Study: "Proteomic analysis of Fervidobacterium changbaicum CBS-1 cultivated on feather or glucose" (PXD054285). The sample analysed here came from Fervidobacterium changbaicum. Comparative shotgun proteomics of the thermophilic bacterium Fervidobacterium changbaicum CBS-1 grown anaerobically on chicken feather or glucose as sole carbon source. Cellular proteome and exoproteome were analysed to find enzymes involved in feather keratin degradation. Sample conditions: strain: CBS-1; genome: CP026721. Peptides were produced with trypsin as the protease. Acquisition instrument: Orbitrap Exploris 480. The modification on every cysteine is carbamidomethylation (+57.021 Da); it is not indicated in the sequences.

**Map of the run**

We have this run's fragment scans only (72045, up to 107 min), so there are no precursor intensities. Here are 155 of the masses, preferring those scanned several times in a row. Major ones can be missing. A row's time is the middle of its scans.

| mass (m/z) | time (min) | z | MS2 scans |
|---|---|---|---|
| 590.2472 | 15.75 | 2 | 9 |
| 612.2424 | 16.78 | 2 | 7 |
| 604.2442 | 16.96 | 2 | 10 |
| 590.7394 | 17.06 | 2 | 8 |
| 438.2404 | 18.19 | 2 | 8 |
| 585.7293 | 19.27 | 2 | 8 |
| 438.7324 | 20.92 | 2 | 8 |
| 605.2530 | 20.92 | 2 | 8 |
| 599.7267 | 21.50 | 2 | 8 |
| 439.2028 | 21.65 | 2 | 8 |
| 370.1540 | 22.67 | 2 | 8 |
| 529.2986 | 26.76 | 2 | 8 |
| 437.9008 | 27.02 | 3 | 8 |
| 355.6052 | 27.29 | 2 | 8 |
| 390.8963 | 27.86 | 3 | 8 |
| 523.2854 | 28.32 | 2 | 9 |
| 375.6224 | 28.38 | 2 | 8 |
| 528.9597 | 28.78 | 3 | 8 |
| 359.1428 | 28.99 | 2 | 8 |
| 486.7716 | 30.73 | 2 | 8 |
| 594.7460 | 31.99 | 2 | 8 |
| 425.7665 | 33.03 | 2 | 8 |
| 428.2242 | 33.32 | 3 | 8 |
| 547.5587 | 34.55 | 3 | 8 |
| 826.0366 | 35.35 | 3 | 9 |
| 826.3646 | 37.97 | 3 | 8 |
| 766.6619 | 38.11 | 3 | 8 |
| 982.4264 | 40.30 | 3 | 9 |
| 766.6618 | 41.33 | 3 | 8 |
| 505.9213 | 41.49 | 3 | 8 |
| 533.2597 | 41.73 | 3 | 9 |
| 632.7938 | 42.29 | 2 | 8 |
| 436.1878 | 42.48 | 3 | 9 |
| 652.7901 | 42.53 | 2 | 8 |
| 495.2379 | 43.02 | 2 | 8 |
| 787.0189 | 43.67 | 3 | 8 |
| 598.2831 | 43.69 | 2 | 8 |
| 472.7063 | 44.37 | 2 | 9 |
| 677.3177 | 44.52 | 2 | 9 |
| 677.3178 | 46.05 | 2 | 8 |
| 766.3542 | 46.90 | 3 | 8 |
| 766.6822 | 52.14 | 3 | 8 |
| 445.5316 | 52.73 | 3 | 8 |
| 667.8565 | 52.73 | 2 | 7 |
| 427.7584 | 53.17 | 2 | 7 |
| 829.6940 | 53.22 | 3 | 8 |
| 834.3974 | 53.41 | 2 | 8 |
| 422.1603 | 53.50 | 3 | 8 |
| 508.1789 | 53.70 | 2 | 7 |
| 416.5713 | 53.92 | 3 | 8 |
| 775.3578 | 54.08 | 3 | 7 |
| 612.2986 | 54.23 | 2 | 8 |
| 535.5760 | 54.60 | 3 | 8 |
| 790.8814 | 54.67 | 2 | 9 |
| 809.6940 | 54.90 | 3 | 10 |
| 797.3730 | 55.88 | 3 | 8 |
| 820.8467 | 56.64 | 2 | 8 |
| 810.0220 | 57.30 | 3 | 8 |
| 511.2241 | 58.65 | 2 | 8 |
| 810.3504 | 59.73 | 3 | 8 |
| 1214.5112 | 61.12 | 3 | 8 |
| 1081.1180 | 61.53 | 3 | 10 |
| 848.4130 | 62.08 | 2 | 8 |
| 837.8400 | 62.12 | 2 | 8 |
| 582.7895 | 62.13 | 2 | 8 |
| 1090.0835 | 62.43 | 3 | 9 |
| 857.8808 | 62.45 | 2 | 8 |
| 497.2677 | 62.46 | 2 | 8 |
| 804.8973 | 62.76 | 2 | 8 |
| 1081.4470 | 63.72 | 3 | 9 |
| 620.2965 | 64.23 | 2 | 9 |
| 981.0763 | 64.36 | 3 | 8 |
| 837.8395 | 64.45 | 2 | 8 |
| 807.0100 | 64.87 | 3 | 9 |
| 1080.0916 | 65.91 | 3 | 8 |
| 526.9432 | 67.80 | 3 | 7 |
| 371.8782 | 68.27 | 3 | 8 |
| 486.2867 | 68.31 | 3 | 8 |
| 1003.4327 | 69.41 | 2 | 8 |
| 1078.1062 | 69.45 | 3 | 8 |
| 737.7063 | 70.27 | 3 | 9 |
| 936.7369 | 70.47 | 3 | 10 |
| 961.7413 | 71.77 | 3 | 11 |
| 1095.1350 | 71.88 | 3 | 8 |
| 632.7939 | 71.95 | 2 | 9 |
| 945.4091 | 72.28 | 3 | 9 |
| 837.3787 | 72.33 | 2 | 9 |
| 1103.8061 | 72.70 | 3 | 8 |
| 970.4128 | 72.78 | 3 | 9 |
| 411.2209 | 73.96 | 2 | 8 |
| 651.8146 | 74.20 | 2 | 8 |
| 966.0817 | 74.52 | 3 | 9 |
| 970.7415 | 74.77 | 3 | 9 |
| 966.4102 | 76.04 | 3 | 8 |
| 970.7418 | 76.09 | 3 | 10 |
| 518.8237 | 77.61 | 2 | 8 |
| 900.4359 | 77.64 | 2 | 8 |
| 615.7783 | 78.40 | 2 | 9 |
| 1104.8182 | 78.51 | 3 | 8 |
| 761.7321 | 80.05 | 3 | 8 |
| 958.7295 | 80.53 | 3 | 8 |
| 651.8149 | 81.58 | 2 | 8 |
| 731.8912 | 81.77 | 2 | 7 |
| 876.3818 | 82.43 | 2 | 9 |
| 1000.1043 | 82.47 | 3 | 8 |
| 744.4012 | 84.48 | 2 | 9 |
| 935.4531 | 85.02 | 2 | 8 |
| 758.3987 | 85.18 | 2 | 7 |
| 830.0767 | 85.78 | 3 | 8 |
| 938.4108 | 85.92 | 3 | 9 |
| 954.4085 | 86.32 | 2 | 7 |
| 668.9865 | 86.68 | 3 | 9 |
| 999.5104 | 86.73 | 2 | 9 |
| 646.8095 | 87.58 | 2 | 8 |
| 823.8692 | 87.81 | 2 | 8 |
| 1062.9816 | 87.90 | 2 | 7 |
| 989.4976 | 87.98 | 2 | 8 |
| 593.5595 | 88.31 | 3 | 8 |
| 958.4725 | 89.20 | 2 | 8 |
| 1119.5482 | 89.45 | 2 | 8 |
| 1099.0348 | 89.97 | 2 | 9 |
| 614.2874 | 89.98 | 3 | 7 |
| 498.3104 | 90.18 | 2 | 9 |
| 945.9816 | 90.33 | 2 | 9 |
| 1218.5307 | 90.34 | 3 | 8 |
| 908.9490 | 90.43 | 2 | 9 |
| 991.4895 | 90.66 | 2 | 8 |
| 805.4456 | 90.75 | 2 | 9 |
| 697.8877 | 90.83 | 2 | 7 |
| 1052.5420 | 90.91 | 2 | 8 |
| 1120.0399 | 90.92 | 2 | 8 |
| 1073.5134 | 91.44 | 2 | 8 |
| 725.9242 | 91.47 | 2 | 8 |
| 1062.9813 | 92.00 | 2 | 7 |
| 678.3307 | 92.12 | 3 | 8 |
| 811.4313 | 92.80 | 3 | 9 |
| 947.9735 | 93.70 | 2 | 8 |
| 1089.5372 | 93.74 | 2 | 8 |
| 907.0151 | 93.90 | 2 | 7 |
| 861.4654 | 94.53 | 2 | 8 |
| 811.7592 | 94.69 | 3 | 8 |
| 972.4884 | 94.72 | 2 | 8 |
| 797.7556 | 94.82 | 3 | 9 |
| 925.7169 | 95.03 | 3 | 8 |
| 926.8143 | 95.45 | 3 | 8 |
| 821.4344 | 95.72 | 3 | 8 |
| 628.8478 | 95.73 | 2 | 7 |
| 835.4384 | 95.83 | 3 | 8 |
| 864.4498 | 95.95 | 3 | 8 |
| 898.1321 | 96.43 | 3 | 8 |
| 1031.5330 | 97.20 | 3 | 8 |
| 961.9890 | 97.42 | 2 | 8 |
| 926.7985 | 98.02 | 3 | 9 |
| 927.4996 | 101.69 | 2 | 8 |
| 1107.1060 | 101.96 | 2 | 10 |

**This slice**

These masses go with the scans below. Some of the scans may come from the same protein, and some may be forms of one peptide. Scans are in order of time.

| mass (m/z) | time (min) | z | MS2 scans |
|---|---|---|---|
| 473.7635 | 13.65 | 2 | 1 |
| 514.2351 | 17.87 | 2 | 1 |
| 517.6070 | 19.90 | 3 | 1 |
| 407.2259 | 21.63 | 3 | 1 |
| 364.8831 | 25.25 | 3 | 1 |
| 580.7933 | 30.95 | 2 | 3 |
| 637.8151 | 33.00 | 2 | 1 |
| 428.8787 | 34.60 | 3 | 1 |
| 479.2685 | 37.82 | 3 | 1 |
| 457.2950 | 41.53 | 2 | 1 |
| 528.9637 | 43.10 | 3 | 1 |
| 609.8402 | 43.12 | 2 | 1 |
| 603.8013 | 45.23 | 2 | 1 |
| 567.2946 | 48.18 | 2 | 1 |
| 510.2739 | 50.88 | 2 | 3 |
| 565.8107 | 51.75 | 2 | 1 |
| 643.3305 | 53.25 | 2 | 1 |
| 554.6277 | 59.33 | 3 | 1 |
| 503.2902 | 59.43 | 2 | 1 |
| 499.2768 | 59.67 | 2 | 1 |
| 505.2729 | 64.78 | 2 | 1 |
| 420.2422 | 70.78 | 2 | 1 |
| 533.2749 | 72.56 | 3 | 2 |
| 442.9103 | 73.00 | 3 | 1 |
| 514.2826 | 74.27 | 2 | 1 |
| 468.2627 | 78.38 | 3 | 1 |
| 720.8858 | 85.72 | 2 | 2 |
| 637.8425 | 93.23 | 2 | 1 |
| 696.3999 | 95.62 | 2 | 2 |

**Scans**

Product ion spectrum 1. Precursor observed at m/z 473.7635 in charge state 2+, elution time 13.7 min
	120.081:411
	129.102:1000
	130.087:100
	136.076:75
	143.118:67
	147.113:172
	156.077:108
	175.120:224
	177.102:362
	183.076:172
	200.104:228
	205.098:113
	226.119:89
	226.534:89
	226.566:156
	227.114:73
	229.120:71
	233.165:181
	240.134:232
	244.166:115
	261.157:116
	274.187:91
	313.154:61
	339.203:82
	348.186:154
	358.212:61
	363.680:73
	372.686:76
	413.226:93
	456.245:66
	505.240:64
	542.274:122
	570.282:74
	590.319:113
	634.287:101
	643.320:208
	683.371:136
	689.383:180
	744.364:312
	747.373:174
Sequence: EKVEISNK (very high, 99%)
From: Protein-export membrane protein SecF (secF, A0ABX5QS89)
Ions assigned: y1-H2O 129.102, y1-NH3 130.087, y1 147.113, b2-H2O 240.134, y2 261.157, b3-H2O 339.203, y3 348.186, y5 590.319, y6 689.383

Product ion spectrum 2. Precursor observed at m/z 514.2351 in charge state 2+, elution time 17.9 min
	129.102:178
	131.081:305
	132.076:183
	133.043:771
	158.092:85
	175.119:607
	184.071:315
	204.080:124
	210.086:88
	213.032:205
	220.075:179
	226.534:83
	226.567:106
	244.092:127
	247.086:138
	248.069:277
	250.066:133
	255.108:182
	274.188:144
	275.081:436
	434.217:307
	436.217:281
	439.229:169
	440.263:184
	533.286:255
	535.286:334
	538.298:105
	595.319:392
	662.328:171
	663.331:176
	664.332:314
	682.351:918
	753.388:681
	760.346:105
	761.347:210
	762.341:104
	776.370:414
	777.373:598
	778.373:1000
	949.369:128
Sequence: unknown

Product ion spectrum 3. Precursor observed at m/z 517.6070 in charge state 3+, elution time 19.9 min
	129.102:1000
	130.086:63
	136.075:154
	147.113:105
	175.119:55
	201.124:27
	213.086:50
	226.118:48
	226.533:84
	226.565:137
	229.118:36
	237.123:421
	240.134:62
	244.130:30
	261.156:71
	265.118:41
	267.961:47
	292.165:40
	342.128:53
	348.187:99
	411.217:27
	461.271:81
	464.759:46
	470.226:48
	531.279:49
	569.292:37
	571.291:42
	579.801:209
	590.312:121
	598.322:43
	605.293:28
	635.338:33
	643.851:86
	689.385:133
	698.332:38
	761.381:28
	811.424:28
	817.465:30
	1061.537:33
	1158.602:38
Against scan 1, the neutral mass is about 604.29 Da heavier. Recurring here: scan 1's y1, y2, y3, y5 and y6.
Sequence: TYKPDEKVEISNK (very high, 99%)
From: Protein-export membrane protein SecF (secF, A0ABX5QS89)
Ions assigned: y1-H2O 129.102, y1-NH3 130.086, imm(Y) 136.075, y1 147.113, internal-IS 201.124, internal-PD 213.086, internal-VE 229.118, a2 237.123, y2-NH3 244.130, y2 261.156, b2 265.118, internal-YK 292.165, internal-PDE 342.128, y3 348.187, y4 461.271, y8-H2O 2+ 464.759, internal-KPDE 470.226, y9 2+ 531.279, internal-PDEKV 569.292, y10-NH3 2+ 571.291, y10 2+ 579.801, y5 590.312, b5 605.293, y11-NH3 2+ 635.338, y11 2+ 643.851, y6 689.385, internal-PDEKVE 698.332, y9 1061.537, y10 1158.602

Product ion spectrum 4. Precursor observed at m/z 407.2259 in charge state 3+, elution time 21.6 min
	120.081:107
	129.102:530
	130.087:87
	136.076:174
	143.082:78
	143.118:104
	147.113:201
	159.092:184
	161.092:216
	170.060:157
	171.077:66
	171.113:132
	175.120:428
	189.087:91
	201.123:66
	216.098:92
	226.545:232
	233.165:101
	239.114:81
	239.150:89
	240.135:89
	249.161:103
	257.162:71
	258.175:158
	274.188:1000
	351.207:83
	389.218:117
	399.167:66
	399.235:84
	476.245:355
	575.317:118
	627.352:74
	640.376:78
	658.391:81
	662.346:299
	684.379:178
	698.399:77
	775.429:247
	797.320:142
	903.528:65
Sequence: TSQKLSVSDVR (very high, 99%)
From: Protein-export membrane protein SecF (secF, A0ABX5QS89)
Ions assigned: a2 161.092, b2-H2O 171.077, y1 175.120, b2 189.087, internal-LS 201.123, internal-SQ 216.098, y2-NH3 257.162, y2 274.188, y3 389.218, y4 476.245, y5 575.317, b6-H2O 627.352, y6 662.346, y7 775.429, y8 903.528

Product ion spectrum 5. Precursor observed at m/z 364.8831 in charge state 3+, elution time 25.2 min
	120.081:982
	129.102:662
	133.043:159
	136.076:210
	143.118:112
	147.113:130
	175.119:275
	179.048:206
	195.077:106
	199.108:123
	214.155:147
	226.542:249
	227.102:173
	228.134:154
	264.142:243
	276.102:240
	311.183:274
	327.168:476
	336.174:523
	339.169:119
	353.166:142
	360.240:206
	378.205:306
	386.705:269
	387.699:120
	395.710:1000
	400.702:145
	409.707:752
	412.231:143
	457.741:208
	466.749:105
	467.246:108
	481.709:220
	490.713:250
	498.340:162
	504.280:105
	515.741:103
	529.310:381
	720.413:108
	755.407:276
Sequence: MKINFVGKR (high, 90%)
From: Protein-export membrane protein SecF (secF, A0ABX5QS89)
Ions assigned: imm(F) 120.081, y1 175.119, y3 360.240, b7-H2O 2+ 386.705, b7 2+ 395.710, y6 720.413

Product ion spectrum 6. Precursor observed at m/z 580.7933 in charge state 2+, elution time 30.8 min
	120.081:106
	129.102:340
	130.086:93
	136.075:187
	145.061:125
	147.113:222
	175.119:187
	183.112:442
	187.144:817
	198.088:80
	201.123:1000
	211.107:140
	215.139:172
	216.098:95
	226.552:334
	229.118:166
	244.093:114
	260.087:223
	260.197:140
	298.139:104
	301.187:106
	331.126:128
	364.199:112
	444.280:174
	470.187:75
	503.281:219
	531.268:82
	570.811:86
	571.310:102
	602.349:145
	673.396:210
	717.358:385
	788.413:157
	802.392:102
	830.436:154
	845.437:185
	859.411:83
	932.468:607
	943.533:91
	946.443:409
Sequence: EVSGDAVNEIK (very high, 99%)
From: Protein-export membrane protein SecF (secF, A0ABX5QS89)
Ions assigned: y1-H2O 129.102, y1-NH3 130.086, y1 147.113, a2 201.123, b2-H2O 211.107, b2 229.118, internal-GDA 244.093, internal-SGD 260.087, y2 260.197, b3-H2O 298.139, internal-SGDA 331.126, b5-H2O 470.187, y4 503.281, y5 602.349, y7 788.413, y8 845.437, y9 932.468

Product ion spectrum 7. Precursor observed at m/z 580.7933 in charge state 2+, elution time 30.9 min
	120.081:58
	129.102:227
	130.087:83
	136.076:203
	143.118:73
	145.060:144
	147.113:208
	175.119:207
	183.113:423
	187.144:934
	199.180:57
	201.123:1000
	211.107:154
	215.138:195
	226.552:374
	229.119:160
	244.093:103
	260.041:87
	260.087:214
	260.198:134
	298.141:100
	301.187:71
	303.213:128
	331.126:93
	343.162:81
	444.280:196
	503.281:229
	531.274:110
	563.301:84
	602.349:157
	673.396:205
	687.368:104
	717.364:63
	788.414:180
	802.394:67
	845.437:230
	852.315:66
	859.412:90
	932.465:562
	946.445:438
The same precursor as scan 6 and at about the same time. Shared peaks include that scan's b2, y1, y2, y4, y5, y7, y8 and y9.
Sequence: EVSGDAVNEIK (very high, 99%)
From: Protein-export membrane protein SecF (secF, A0ABX5QS89)
Ions assigned: y1-H2O 129.102, y1-NH3 130.087, internal-SG 145.060, y1 147.113, a2 201.123, b2-H2O 211.107, b2 229.119, internal-NE 244.093, internal-SGD 260.087, y2 260.198, b3-H2O 298.141, internal-SGDA 331.126, internal-VNE 343.162, y4 503.281, y5 602.349, y6 673.396, y7 788.414, y8 845.437, y9 932.465

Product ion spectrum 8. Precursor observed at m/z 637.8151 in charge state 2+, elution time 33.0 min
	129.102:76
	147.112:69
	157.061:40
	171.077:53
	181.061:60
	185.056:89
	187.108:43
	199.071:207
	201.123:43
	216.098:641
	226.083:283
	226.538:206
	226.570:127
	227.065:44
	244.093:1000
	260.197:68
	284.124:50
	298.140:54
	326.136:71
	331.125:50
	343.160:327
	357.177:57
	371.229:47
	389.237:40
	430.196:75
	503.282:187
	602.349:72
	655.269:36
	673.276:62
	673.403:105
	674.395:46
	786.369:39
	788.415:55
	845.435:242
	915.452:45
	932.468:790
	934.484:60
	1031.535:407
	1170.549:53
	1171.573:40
Compared with scan 6, this peptide measures about 114.04 Da heavier. Shared peaks include scan 6's y1, y2, y4, y5, y7, y8 and y9. Shifted by that mass: that scan's b2 to 343.160 (b3 here).
Sequence: NEVSGDAVNEIK (very high, 99%)
From: Protein-export membrane protein SecF (secF, A0ABX5QS89)
Ions assigned: y1-H2O 129.102, y1 147.112, internal-VS 187.108, a2 216.098, b2-H2O 226.083, b2-NH3 227.065, b2 244.093, y2 260.197, b3-NH3 326.136, internal-SGDA 331.125, b3 343.160, internal-NEI 357.177, y3-H2O 371.229, y3 389.237, b4 430.196, y4 503.282, y5 602.349, b7-H2O 655.269, b7 673.276, y7 788.415, y8 845.435, y9 932.468, y10 1031.535

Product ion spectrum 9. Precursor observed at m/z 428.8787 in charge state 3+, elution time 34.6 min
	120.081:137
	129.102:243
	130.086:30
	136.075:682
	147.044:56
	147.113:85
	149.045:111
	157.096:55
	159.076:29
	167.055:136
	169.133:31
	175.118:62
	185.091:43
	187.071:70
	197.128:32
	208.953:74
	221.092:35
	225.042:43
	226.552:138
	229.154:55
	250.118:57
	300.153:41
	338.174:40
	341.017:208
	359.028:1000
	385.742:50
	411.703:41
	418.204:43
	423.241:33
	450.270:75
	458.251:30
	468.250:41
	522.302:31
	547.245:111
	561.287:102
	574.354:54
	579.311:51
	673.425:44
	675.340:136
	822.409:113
Sequence: YGELFKENER (very high, 99%)
From: Glycine--tRNA ligase alpha subunit (glyQ, A0ABX5QR10)
Ions assigned: imm(F) 120.081, imm(Y) 136.075, y1 175.118, b2 221.092, internal-GEL 300.153, y5 2+ 338.174, y6 2+ 411.703, y3 418.204, y7 2+ 468.250, y4 547.245, y9 2+ 561.287, y5 675.340, y6 822.409

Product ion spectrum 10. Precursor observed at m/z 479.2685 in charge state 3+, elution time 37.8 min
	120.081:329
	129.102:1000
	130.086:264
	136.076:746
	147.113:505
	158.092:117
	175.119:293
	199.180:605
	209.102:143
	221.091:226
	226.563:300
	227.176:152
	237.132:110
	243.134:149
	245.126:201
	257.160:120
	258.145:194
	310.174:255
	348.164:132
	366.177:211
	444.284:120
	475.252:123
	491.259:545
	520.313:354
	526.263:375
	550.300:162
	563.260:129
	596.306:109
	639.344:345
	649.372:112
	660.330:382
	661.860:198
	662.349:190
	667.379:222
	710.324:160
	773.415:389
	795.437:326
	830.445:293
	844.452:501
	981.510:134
Sequence: IIEVHALGQAEQK (very high, 99%)
From: Protein-export membrane protein SecF (secF, A0ABX5QS89)
Ions assigned: y1-H2O 129.102, y1-NH3 130.086, y1 147.113, a2 199.180, b2 227.176, y2-H2O 257.160, y2-NH3 258.145, internal-EVH-H2O 348.164, internal-EVH 366.177, y4 475.252, y9 2+ 491.259, y11-H2O 2+ 596.306, y6 660.330, y12 2+ 661.860, y7 773.415, y8 844.452, y9 981.510
Likely co-fragmented peptide: KYFPIYK, charge 2, m/z 479.77; its peaks: y2 310.174, y4 520.313, b5 649.372, y5 667.379, y6 830.445

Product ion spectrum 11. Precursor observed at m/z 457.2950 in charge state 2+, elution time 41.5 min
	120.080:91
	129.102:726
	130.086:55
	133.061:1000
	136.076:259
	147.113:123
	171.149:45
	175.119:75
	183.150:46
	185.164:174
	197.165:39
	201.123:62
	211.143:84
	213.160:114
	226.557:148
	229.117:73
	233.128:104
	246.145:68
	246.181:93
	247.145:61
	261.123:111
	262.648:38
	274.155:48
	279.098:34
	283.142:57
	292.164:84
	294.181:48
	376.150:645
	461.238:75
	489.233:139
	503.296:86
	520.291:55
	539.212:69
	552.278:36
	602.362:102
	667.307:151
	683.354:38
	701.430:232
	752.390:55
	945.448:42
Sequence: LVVGREIK (low, 60%) or VLVIREGK (very low, 5%)
From: ABC transporter ATP-binding protein (CBS1_08010, A0ABX5QUR3), if the peptide is right
Ions assigned (top candidate): y1-H2O 129.102, y1-NH3 130.086, y1 147.113, a2 185.164, b2 213.160, y5 602.362, y6 701.430

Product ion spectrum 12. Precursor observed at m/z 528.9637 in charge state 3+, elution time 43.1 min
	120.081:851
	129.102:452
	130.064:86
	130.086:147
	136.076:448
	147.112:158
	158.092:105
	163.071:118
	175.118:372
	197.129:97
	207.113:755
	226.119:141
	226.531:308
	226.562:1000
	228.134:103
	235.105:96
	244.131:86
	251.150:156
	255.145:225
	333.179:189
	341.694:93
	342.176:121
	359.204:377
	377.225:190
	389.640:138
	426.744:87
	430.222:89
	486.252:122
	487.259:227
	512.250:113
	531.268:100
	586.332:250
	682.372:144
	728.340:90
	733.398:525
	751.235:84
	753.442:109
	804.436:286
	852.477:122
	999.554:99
Sequence: KRPWNVAFVQPSR (very high, 99%)
From: Glycine--tRNA ligase alpha subunit (glyQ, A0ABX5QR10)
Ions assigned: imm(F) 120.081, y1-NH3 158.092, y1 175.118, internal-QP 226.119, internal-VQ 228.134, y4 2+ 244.131, b5-NH3 2+ 333.179, b5 2+ 341.694, y3-NH3 342.176, y3 359.204, b7 2+ 426.744, y4 487.259, y5 586.332, b5 682.372, y6 733.398, y7 804.436, b7 852.477, b8 999.554

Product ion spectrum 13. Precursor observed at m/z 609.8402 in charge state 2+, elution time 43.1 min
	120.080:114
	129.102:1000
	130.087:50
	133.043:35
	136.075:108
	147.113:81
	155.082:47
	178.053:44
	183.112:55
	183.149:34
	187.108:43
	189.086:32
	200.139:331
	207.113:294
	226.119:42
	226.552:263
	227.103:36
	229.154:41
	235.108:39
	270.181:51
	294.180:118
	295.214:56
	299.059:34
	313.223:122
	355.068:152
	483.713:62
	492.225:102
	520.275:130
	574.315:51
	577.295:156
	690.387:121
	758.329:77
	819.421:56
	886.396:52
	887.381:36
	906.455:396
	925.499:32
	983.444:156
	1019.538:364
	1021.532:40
Sequence: AKISELGPEFK (very high, 99%)
From: Protein-export membrane protein SecF (secF, A0ABX5QS89)
Ions assigned: imm(F) 120.080, y1-H2O 129.102, y1-NH3 130.087, y1 147.113, internal-GP 155.082, b2-NH3 183.112, b2 200.139, internal-PE 227.103, y2 294.180, b3-H2O 295.214, b3 313.223, y4 520.275, y10 2+ 574.315, y5 577.295, y6 690.387, y7 819.421, y8 906.455, b9 925.499, y9 1019.538

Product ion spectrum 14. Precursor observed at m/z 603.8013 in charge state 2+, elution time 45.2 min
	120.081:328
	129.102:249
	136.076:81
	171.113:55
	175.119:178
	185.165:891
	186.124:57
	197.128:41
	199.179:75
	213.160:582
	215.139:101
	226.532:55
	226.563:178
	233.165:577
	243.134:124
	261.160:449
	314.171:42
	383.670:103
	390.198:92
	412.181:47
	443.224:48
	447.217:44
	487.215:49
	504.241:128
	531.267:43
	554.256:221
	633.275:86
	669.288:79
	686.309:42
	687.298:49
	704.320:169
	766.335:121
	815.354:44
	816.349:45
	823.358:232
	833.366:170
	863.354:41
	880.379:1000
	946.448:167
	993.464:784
Sequence: LFIEAEGGKNE (very high, 99%)
From: Glycine--tRNA ligase alpha subunit (glyQ, A0ABX5QR10)
Ions assigned: imm(F) 120.081, a2 233.165, b2 261.160, internal-IEA 314.171, y3 390.198, y4 447.217, y5-NH3 487.215, y5 504.241, y7-H2O 686.309, y7-NH3 687.298, y7 704.320, y8-H2O 815.354, y8 833.366, y9 946.448

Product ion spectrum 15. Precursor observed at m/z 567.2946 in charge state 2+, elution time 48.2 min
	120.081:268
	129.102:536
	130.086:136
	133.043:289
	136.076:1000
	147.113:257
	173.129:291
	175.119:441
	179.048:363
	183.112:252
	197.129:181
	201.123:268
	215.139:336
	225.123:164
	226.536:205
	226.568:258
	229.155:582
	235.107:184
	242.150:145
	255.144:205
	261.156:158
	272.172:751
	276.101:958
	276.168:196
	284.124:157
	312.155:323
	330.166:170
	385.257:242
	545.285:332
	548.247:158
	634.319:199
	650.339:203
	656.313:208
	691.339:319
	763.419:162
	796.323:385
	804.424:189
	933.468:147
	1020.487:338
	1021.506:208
Sequence: ISELGPEFKN (very high, 99%)
From: Protein-export membrane protein SecF (secF, A0ABX5QS89)
Ions assigned: imm(F) 120.081, a2 173.129, b2-H2O 183.112, b2 201.123, y2 261.156, internal-GPE 284.124, b3-H2O 312.155, b3 330.166, y5 634.319, y6 691.339, y7 804.424, y8 933.468

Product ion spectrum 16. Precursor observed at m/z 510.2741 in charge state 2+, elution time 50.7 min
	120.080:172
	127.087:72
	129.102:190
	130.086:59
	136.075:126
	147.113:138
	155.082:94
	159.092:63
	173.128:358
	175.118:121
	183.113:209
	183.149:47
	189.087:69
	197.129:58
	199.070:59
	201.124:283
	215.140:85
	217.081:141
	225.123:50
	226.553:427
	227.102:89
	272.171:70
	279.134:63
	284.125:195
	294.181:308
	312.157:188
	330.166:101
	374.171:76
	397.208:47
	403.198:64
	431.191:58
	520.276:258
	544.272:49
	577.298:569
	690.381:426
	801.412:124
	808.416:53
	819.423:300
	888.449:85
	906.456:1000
Relative to scan 15, the neutral mass is about 114.04 Da lighter. Recurring here: scan 15's b2 and b3. Moved by the same mass: that scan's y2 to 147.113 (y1 here), y5 to 520.276 (y4 here), y6 to 577.298 (y5 here), y7 to 690.381 (y6 here), y8 to 819.423 (y7 here).
Sequence: ISELGPEFK (very high, 99%)
From: Protein-export membrane protein SecF (secF, A0ABX5QS89)
Ions assigned: imm(F) 120.080, internal-GP-CO 127.087, y1-H2O 129.102, y1-NH3 130.086, y1 147.113, internal-GP 155.082, a2 173.128, b2-H2O 183.113, internal-SE-CO 189.087, internal-SE-H2O 199.070, b2 201.124, internal-SE 217.081, internal-PE 227.102, internal-GPE 284.125, y2 294.181, b3-H2O 312.157, b3 330.166, internal-PEF 374.171, internal-ELGP 397.208, internal-GPEF 431.191, y4 520.276, y5 577.298, y6 690.381, y7-H2O 801.412, y7 819.423, y8-H2O 888.449, y8 906.456

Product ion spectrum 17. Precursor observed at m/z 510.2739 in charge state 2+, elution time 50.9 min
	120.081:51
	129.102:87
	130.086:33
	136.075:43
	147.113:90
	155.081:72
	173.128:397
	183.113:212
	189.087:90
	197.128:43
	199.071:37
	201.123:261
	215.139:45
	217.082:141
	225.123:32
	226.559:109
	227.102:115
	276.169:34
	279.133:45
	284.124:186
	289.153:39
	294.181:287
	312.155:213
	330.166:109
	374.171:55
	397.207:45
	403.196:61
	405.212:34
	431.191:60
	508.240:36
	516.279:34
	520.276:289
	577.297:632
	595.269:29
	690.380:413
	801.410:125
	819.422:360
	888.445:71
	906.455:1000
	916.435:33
Same precursor as scan 16 and at about the same time. The peaks in common include scan 16's b3, y1, y2, y4, y5, y6, y7 and y8.
Sequence: ISELGPEFK (very high, 99%)
From: Protein-export membrane protein SecF (secF, A0ABX5QS89)
Ions assigned: imm(F) 120.081, y1-H2O 129.102, y1-NH3 130.086, y1 147.113, internal-GP 155.081, a2 173.128, b2-H2O 183.113, internal-SE-CO 189.087, internal-SE-H2O 199.071, b2 201.123, internal-SE 217.082, internal-PE 227.102, y2-H2O 276.169, internal-GPE 284.124, y5 2+ 289.153, y2 294.181, b3-H2O 312.155, b3 330.166, internal-PEF 374.171, internal-ELGP 397.207, y3-H2O 405.212, internal-GPEF 431.191, y4 520.276, y5 577.297, y6 690.380, y7-H2O 801.410, y7 819.422, y8-H2O 888.445, y8 906.455

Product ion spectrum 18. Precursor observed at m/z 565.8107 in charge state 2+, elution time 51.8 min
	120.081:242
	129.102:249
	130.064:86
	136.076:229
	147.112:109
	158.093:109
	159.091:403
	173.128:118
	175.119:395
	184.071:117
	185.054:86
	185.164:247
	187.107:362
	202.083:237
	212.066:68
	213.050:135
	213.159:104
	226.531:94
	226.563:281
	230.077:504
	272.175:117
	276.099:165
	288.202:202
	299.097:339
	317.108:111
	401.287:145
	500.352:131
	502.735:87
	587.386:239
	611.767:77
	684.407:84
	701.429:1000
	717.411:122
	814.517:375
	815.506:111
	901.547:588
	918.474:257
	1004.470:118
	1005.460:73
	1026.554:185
Sequence: NDSINSVIIR (very high, 99%)
From: Protein-export membrane protein SecF (secF, A0ABX5QS89)
Ions assigned: y1-NH3 158.093, y1 175.119, internal-VI-CO 185.164, internal-SV 187.107, a2 202.083, b2-H2O 212.066, b2-NH3 213.050, internal-VI 213.159, b2 230.077, y2 288.202, b3-H2O 299.097, b3 317.108, y3 401.287, y4 500.352, y5 587.386, y6-NH3 684.407, y6 701.429, y7 814.517, y8 901.547

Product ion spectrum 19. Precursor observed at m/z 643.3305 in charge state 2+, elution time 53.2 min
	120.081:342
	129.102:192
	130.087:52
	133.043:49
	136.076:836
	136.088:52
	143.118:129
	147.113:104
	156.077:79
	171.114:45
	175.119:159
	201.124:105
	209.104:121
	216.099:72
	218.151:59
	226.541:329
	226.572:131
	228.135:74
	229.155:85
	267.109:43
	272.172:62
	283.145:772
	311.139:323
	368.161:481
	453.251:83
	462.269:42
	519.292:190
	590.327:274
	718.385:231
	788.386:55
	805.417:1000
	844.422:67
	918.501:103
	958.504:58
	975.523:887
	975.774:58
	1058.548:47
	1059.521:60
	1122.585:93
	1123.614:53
Sequence: YFGISQAGSTVR (moderate, 75%)
Ions assigned: imm(F) 120.081, imm(Y) 136.076, internal-GI-CO 143.118, internal-GI 171.114, y1 175.119, internal-IS 201.124, internal-SQ 216.099, a2 283.145, b2 311.139, b3 368.161, y4 462.269, y5 519.292, y6 590.327, y7 718.385, y8-NH3 788.386, y8 805.417, y9 918.501, y10-NH3 958.504, y10 975.523, y11 1122.585

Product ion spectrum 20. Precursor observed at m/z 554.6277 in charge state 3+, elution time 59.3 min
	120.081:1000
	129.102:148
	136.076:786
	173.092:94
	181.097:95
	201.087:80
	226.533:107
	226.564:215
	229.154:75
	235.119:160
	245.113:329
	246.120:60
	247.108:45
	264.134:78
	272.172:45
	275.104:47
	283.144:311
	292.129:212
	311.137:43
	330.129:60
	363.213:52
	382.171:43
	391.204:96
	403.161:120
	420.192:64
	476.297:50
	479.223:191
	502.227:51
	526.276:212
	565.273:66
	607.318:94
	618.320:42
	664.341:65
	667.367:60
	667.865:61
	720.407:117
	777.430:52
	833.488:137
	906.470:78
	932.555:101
Sequence: FYQYQVILKPHPE (very high, 99%)
From: Glycine--tRNA ligase alpha subunit (glyQ, A0ABX5QR10)
Ions assigned: imm(F) 120.081, imm(Y) 136.076, internal-PH 235.119, y2 245.113, internal-YQ-CO 264.134, a2 283.144, internal-YQ 292.129, b2 311.137, internal-KPH 363.213, y3 382.171, internal-LKPH 476.297, y4 479.223, y5 607.318, y11-H2O 2+ 667.367, y11-NH3 2+ 667.865, y6 720.407, y7 833.488, y8 932.555

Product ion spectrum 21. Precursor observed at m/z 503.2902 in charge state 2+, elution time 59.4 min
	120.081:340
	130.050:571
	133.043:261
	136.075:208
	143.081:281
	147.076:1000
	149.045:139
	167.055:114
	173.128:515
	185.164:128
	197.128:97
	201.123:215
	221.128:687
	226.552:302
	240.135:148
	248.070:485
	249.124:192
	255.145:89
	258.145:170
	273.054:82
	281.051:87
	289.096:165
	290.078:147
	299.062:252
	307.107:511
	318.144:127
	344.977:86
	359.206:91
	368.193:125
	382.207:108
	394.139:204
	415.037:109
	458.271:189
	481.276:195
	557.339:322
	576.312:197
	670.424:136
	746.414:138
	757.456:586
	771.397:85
Sequence: TFSIVVSPR (very high, 99%)
From: Protein-export membrane protein SecF (secF, A0ABX5QS89)
Ions assigned: imm(F) 120.081, a2 221.128, b2 249.124, y2-NH3 255.145, b3-H2O 318.144, y3 359.206, y4 458.271, y5 557.339, y6 670.424, y7 757.456

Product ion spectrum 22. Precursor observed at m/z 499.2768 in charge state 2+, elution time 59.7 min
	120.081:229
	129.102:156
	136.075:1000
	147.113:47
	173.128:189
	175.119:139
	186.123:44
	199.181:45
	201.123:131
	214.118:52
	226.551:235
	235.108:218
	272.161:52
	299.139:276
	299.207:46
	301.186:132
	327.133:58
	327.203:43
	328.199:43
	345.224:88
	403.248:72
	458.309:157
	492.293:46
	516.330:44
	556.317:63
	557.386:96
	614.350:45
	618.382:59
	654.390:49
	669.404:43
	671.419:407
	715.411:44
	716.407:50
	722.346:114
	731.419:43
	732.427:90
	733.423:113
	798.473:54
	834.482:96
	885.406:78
Sequence: YYNVILGR (very high, 99%)
From: ABC transporter ATP-binding protein (CBS1_08010, A0ABX5QUR3)
Ions assigned: imm(Y) 136.075, y1 175.119, internal-NV-CO 186.123, internal-NV 214.118, a2 299.139, b2 327.133, internal-NVI 327.203, y3-NH3 328.199, y3 345.224, y4 458.309, y6-NH3 654.390, y6 671.419, y7 834.482

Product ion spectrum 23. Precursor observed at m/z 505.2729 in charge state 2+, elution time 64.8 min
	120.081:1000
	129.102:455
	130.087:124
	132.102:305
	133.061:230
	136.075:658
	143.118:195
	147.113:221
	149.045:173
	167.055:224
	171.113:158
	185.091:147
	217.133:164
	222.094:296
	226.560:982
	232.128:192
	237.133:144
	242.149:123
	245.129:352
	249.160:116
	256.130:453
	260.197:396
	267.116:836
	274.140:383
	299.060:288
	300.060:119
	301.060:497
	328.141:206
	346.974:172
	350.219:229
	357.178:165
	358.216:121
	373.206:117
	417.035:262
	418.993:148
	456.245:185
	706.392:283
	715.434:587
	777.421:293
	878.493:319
Sequence: MYLQDVIK (very high, 98%)
From: Glycine--tRNA ligase alpha subunit (glyQ, A0ABX5QR10)
Ions assigned: y1-H2O 129.102, y1-NH3 130.087, imm(Y) 136.075, y1 147.113, y2 260.197, a2 267.116, internal-LQD 357.178, y6 2+ 358.216, internal-LQDV 456.245, y6 715.434, y7 878.493

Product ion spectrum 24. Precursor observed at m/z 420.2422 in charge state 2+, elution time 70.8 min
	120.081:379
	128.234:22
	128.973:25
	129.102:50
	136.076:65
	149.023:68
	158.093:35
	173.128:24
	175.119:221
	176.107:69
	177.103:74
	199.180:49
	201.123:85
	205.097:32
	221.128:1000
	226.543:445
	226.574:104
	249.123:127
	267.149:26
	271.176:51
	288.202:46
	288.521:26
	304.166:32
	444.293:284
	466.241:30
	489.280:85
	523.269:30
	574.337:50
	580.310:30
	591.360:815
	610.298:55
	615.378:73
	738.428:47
Sequence: TFFGVLR (very high, 99%)
From: Glycine--tRNA ligase alpha subunit (glyQ, A0ABX5QR10)
Ions assigned: imm(F) 120.081, y1-NH3 158.093, y1 175.119, internal-FG-CO 177.103, internal-FG 205.097, a2 221.128, b2 249.123, y2-NH3 271.176, y2 288.202, internal-FGV 304.166, y4 444.293, y5-NH3 574.337, y5 591.360, y6 738.428

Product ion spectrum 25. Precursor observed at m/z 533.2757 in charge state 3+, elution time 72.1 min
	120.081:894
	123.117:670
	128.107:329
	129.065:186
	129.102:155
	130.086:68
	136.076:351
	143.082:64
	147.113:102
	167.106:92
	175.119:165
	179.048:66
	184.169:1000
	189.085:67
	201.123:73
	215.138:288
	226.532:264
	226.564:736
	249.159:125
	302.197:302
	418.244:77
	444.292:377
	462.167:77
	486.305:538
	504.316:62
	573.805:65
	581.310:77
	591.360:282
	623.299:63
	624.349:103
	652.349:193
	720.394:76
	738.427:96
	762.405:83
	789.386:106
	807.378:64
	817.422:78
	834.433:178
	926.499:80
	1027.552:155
Relative to scan 24, this peptide measures about 758.34 Da heavier. The peaks in common include scan 24's y1, y4, y5 and y6.
Sequence: GAGTFHTSTFFGVLR (very high, 99%)
From: Glycine--tRNA ligase alpha subunit (glyQ, A0ABX5QR10)
Ions assigned: imm(F) 120.081, b2 129.065, y1 175.119, y4 444.292, y10-H2O 2+ 573.805, y5 591.360, y6 738.427, y8 926.499, y9 1027.552

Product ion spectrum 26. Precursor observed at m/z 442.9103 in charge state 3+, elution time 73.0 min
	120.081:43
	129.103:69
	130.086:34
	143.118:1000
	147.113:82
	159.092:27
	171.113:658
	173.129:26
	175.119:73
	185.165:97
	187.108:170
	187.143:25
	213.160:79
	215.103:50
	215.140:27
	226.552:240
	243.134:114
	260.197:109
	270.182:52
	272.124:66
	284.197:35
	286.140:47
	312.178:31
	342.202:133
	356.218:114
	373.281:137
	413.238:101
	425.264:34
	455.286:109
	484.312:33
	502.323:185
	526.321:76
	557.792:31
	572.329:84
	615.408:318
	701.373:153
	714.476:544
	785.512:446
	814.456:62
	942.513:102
Sequence: GLDVGAIEFIHR (very high, 99%)
From: ABC transporter ATP-binding protein (CBS1_08010, A0ABX5QUR3)
Ions assigned: imm(F) 120.081, a2 143.118, b2 171.113, y1 175.119, internal-DVG 272.124, b3 286.140, y2 312.178, y3 425.264, y4 572.329, y5 701.373, y6 814.456, y8 942.513
Likely co-fragmented peptide: VAVIELLK, charge 2, m/z 442.79; its peaks: y1 147.113, y2 260.197, b3 270.182, y3 373.281, y4 502.323, y5 615.408, y6 714.476, y7 785.512

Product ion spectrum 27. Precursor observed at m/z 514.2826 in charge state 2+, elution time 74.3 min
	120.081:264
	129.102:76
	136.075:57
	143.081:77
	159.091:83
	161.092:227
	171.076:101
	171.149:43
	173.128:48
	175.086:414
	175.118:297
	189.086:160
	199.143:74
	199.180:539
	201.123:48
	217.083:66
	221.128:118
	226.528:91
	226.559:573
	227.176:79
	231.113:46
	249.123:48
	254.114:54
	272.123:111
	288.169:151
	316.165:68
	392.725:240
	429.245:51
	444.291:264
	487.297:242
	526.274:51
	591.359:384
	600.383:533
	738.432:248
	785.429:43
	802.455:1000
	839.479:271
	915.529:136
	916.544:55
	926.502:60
Against scan 24, the neutral mass is about 188.08 Da heavier. The peaks in common include that scan's y1, y4, y5 and y6.
Sequence: TSTFFGVLR (very high, 99%)
From: Glycine--tRNA ligase alpha subunit (glyQ, A0ABX5QR10)
Ions assigned: imm(F) 120.081, a2 161.092, b2-H2O 171.076, y1 175.118, b2 189.086, b3-H2O 272.123, y4 444.291, y5 591.359, y6 738.432, y7 839.479, y8 926.502

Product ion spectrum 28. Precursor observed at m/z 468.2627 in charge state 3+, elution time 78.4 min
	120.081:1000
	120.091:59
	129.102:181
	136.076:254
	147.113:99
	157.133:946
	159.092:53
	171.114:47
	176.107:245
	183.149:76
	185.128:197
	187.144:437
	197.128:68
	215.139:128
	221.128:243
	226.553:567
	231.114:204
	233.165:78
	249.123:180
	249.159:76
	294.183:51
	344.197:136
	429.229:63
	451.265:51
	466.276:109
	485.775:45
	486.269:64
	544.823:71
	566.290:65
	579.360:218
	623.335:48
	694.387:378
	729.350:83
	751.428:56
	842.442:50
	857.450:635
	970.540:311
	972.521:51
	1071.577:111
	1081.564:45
Sequence: ALFTLYDIYRK (very high, 99%)
From: Glycine--tRNA ligase alpha subunit (glyQ, A0ABX5QR10)
Ions assigned: imm(F) 120.081, y1-H2O 129.102, imm(Y) 136.076, y1 147.113, a2 157.133, b2 185.128, internal-TL-CO 187.144, internal-TL-H2O 197.128, internal-TL 215.139, internal-FT-CO 221.128, internal-FT-H2O 231.114, internal-FT 249.123, y6 2+ 429.229, y3 466.276, y7 2+ 485.775, y4 579.360, y5 694.387, y6 857.450, y7 970.540, y8 1071.577

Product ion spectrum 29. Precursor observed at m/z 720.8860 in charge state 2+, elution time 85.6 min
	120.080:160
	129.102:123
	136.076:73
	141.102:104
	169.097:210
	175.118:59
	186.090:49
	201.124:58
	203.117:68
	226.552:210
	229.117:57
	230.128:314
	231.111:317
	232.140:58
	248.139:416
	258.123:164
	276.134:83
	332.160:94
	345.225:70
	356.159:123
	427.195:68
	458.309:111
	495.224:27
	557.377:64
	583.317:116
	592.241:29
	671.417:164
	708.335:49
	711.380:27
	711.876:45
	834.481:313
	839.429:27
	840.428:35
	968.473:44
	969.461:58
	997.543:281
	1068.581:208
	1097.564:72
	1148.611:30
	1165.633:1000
Compared with scan 22, the neutral mass is about 443.22 Da heavier. Recurring here: scan 22's y1, y3, y4, y6 and y7.
Sequence: QFPAYYNVILGR (very high, 99%)
From: ABC transporter ATP-binding protein (CBS1_08010, A0ABX5QUR3)
Ions assigned: imm(F) 120.080, imm(Y) 136.076, internal-PA-CO 141.102, internal-PA 169.097, y1 175.118, y2 232.140, a2 248.139, b2-H2O 258.123, b2 276.134, internal-PAY 332.160, y3 345.225, b3-NH3 356.159, b4-NH3 427.195, y4 458.309, internal-PAYY 495.224, y5 557.377, y10 2+ 583.317, y6 671.417, internal-PAYYNV 708.335, precursor-H2O 2+ 711.876, y7 834.481, y8 997.543, y9 1068.581, y10-NH3 1148.611, y10 1165.633

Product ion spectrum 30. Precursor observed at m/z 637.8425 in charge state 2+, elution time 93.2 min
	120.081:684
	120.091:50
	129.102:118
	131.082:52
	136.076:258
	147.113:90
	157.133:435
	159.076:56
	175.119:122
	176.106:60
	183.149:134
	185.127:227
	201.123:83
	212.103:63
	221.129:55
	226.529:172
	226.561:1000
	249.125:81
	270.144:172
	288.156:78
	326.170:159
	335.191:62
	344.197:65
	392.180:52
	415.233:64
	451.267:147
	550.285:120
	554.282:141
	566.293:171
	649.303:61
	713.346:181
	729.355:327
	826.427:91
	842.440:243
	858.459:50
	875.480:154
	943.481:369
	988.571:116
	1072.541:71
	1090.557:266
Compared with scan 28, the neutral mass is about 128.10 Da lighter. Shared peaks include scan 28's b2. Moved by the same mass: scan 28's y4 to 451.267 (y3 here), y5 to 566.293 (y4 here), y6 to 729.355 (y5 here), y7 to 842.440 (y6 here), y8 to 943.481 (y7 here).
Sequence: ALFTLYDIYR (very high, 99%)
From: Glycine--tRNA ligase alpha subunit (glyQ, A0ABX5QR10)
Ions assigned: imm(F) 120.081, imm(Y) 136.076, a2 157.133, y1 175.119, b2 185.127, internal-FT-CO 221.129, internal-FT 249.125, internal-LYD 392.180, b4-H2O 415.233, y3 451.267, y4 566.293, y5 729.355, y6 842.440, y7 943.481, y8-H2O 1072.541, y8 1090.557

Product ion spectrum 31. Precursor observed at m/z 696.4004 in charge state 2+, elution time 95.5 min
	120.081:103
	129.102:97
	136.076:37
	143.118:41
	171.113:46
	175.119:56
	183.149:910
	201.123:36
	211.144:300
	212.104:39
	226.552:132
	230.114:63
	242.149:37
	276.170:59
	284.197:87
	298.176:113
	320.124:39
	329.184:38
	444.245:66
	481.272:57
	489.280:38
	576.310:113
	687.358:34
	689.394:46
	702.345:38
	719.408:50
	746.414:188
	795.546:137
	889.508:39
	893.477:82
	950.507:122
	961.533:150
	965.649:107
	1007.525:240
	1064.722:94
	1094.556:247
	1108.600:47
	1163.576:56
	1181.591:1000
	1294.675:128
Sequence: GLIFPAYEQLLK (high, 90%)
From: Glycine--tRNA ligase alpha subunit (glyQ, A0ABX5QR10)
Ions assigned: imm(F) 120.081, y1-H2O 129.102, imm(Y) 136.076, a2 143.118, b2 171.113, b3 284.197, y8 2+ 481.272, y8 961.533, y9 1108.600

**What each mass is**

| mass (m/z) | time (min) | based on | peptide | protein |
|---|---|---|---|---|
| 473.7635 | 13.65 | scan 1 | EKVEISNK | secF |
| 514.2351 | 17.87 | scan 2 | unlabelled | - |
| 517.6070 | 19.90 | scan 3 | TYKPDEKVEISNK | secF |
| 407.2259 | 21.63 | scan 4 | TSQKLSVSDVR | secF |
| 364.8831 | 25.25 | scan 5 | MKINFVGKR | secF |
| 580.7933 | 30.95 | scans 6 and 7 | EVSGDAVNEIK | secF |
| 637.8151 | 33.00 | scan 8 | NEVSGDAVNEIK | secF |
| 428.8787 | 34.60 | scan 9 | YGELFKENER | glyQ |
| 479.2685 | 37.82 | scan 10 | IIEVHALGQAEQK | secF |
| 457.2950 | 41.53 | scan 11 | LVVGREIK (uncertain) | ABC transporter ATP-binding protein (A0ABX5QUR3), if the peptide is right |
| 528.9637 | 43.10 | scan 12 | KRPWNVAFVQPSR | glyQ |
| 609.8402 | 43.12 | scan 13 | AKISELGPEFK | secF |
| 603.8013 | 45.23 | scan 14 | LFIEAEGGKNE | glyQ |
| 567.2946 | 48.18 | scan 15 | ISELGPEFKN | secF |
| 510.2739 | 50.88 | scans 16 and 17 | ISELGPEFK | secF |
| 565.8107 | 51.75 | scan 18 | NDSINSVIIR | secF |
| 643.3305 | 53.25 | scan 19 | YFGISQAGSTVR (uncertain) | - |
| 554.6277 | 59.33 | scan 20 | FYQYQVILKPHPE | glyQ |
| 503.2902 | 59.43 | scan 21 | TFSIVVSPR | secF |
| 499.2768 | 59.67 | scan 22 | YYNVILGR | ABC transporter ATP-binding protein (A0ABX5QUR3) |
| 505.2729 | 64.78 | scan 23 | MYLQDVIK | glyQ |
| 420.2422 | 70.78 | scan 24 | TFFGVLR | glyQ |
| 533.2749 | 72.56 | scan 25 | GAGTFHTSTFFGVLR | glyQ |
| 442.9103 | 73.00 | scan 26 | GLDVGAIEFIHR | ABC transporter ATP-binding protein (A0ABX5QUR3) |
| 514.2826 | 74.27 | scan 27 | TSTFFGVLR | glyQ |
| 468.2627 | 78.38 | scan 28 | ALFTLYDIYRK | glyQ |
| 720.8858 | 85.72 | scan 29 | QFPAYYNVILGR | ABC transporter ATP-binding protein (A0ABX5QUR3) |
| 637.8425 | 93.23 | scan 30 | ALFTLYDIYR | glyQ |
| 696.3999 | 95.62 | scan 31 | GLIFPAYEQLLK | glyQ |

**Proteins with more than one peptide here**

- Scans 1, 3, 4, 5, 6, 7, 8, 10, 13, 15, 16, 17, 18 and 21: 12 peptides of Protein-export membrane protein SecF (secF, A0ABX5QS89). These scans cover residues 1-9, 48-70, 73-94, 102-114, 127-138 and 233-242 of its 298 residues.
- Scans 9, 12, 14, 20, 23, 24, 25, 27, 28, 30 and 31: 11 peptides of Glycine--tRNA ligase alpha subunit (glyQ, A0ABX5QR10). These scans cover residues 1-8, 30-57, 74-86, 185-194, 208-218, 227-238 and 274-284 of its 284 residues.
- Scans 22, 26 and 29: 3 peptides of ABC transporter ATP-binding protein (CBS1_08010, A0ABX5QUR3). These scans cover residues 343-354 and 425-436 of its 504 residues. Scan 11 may belong here too.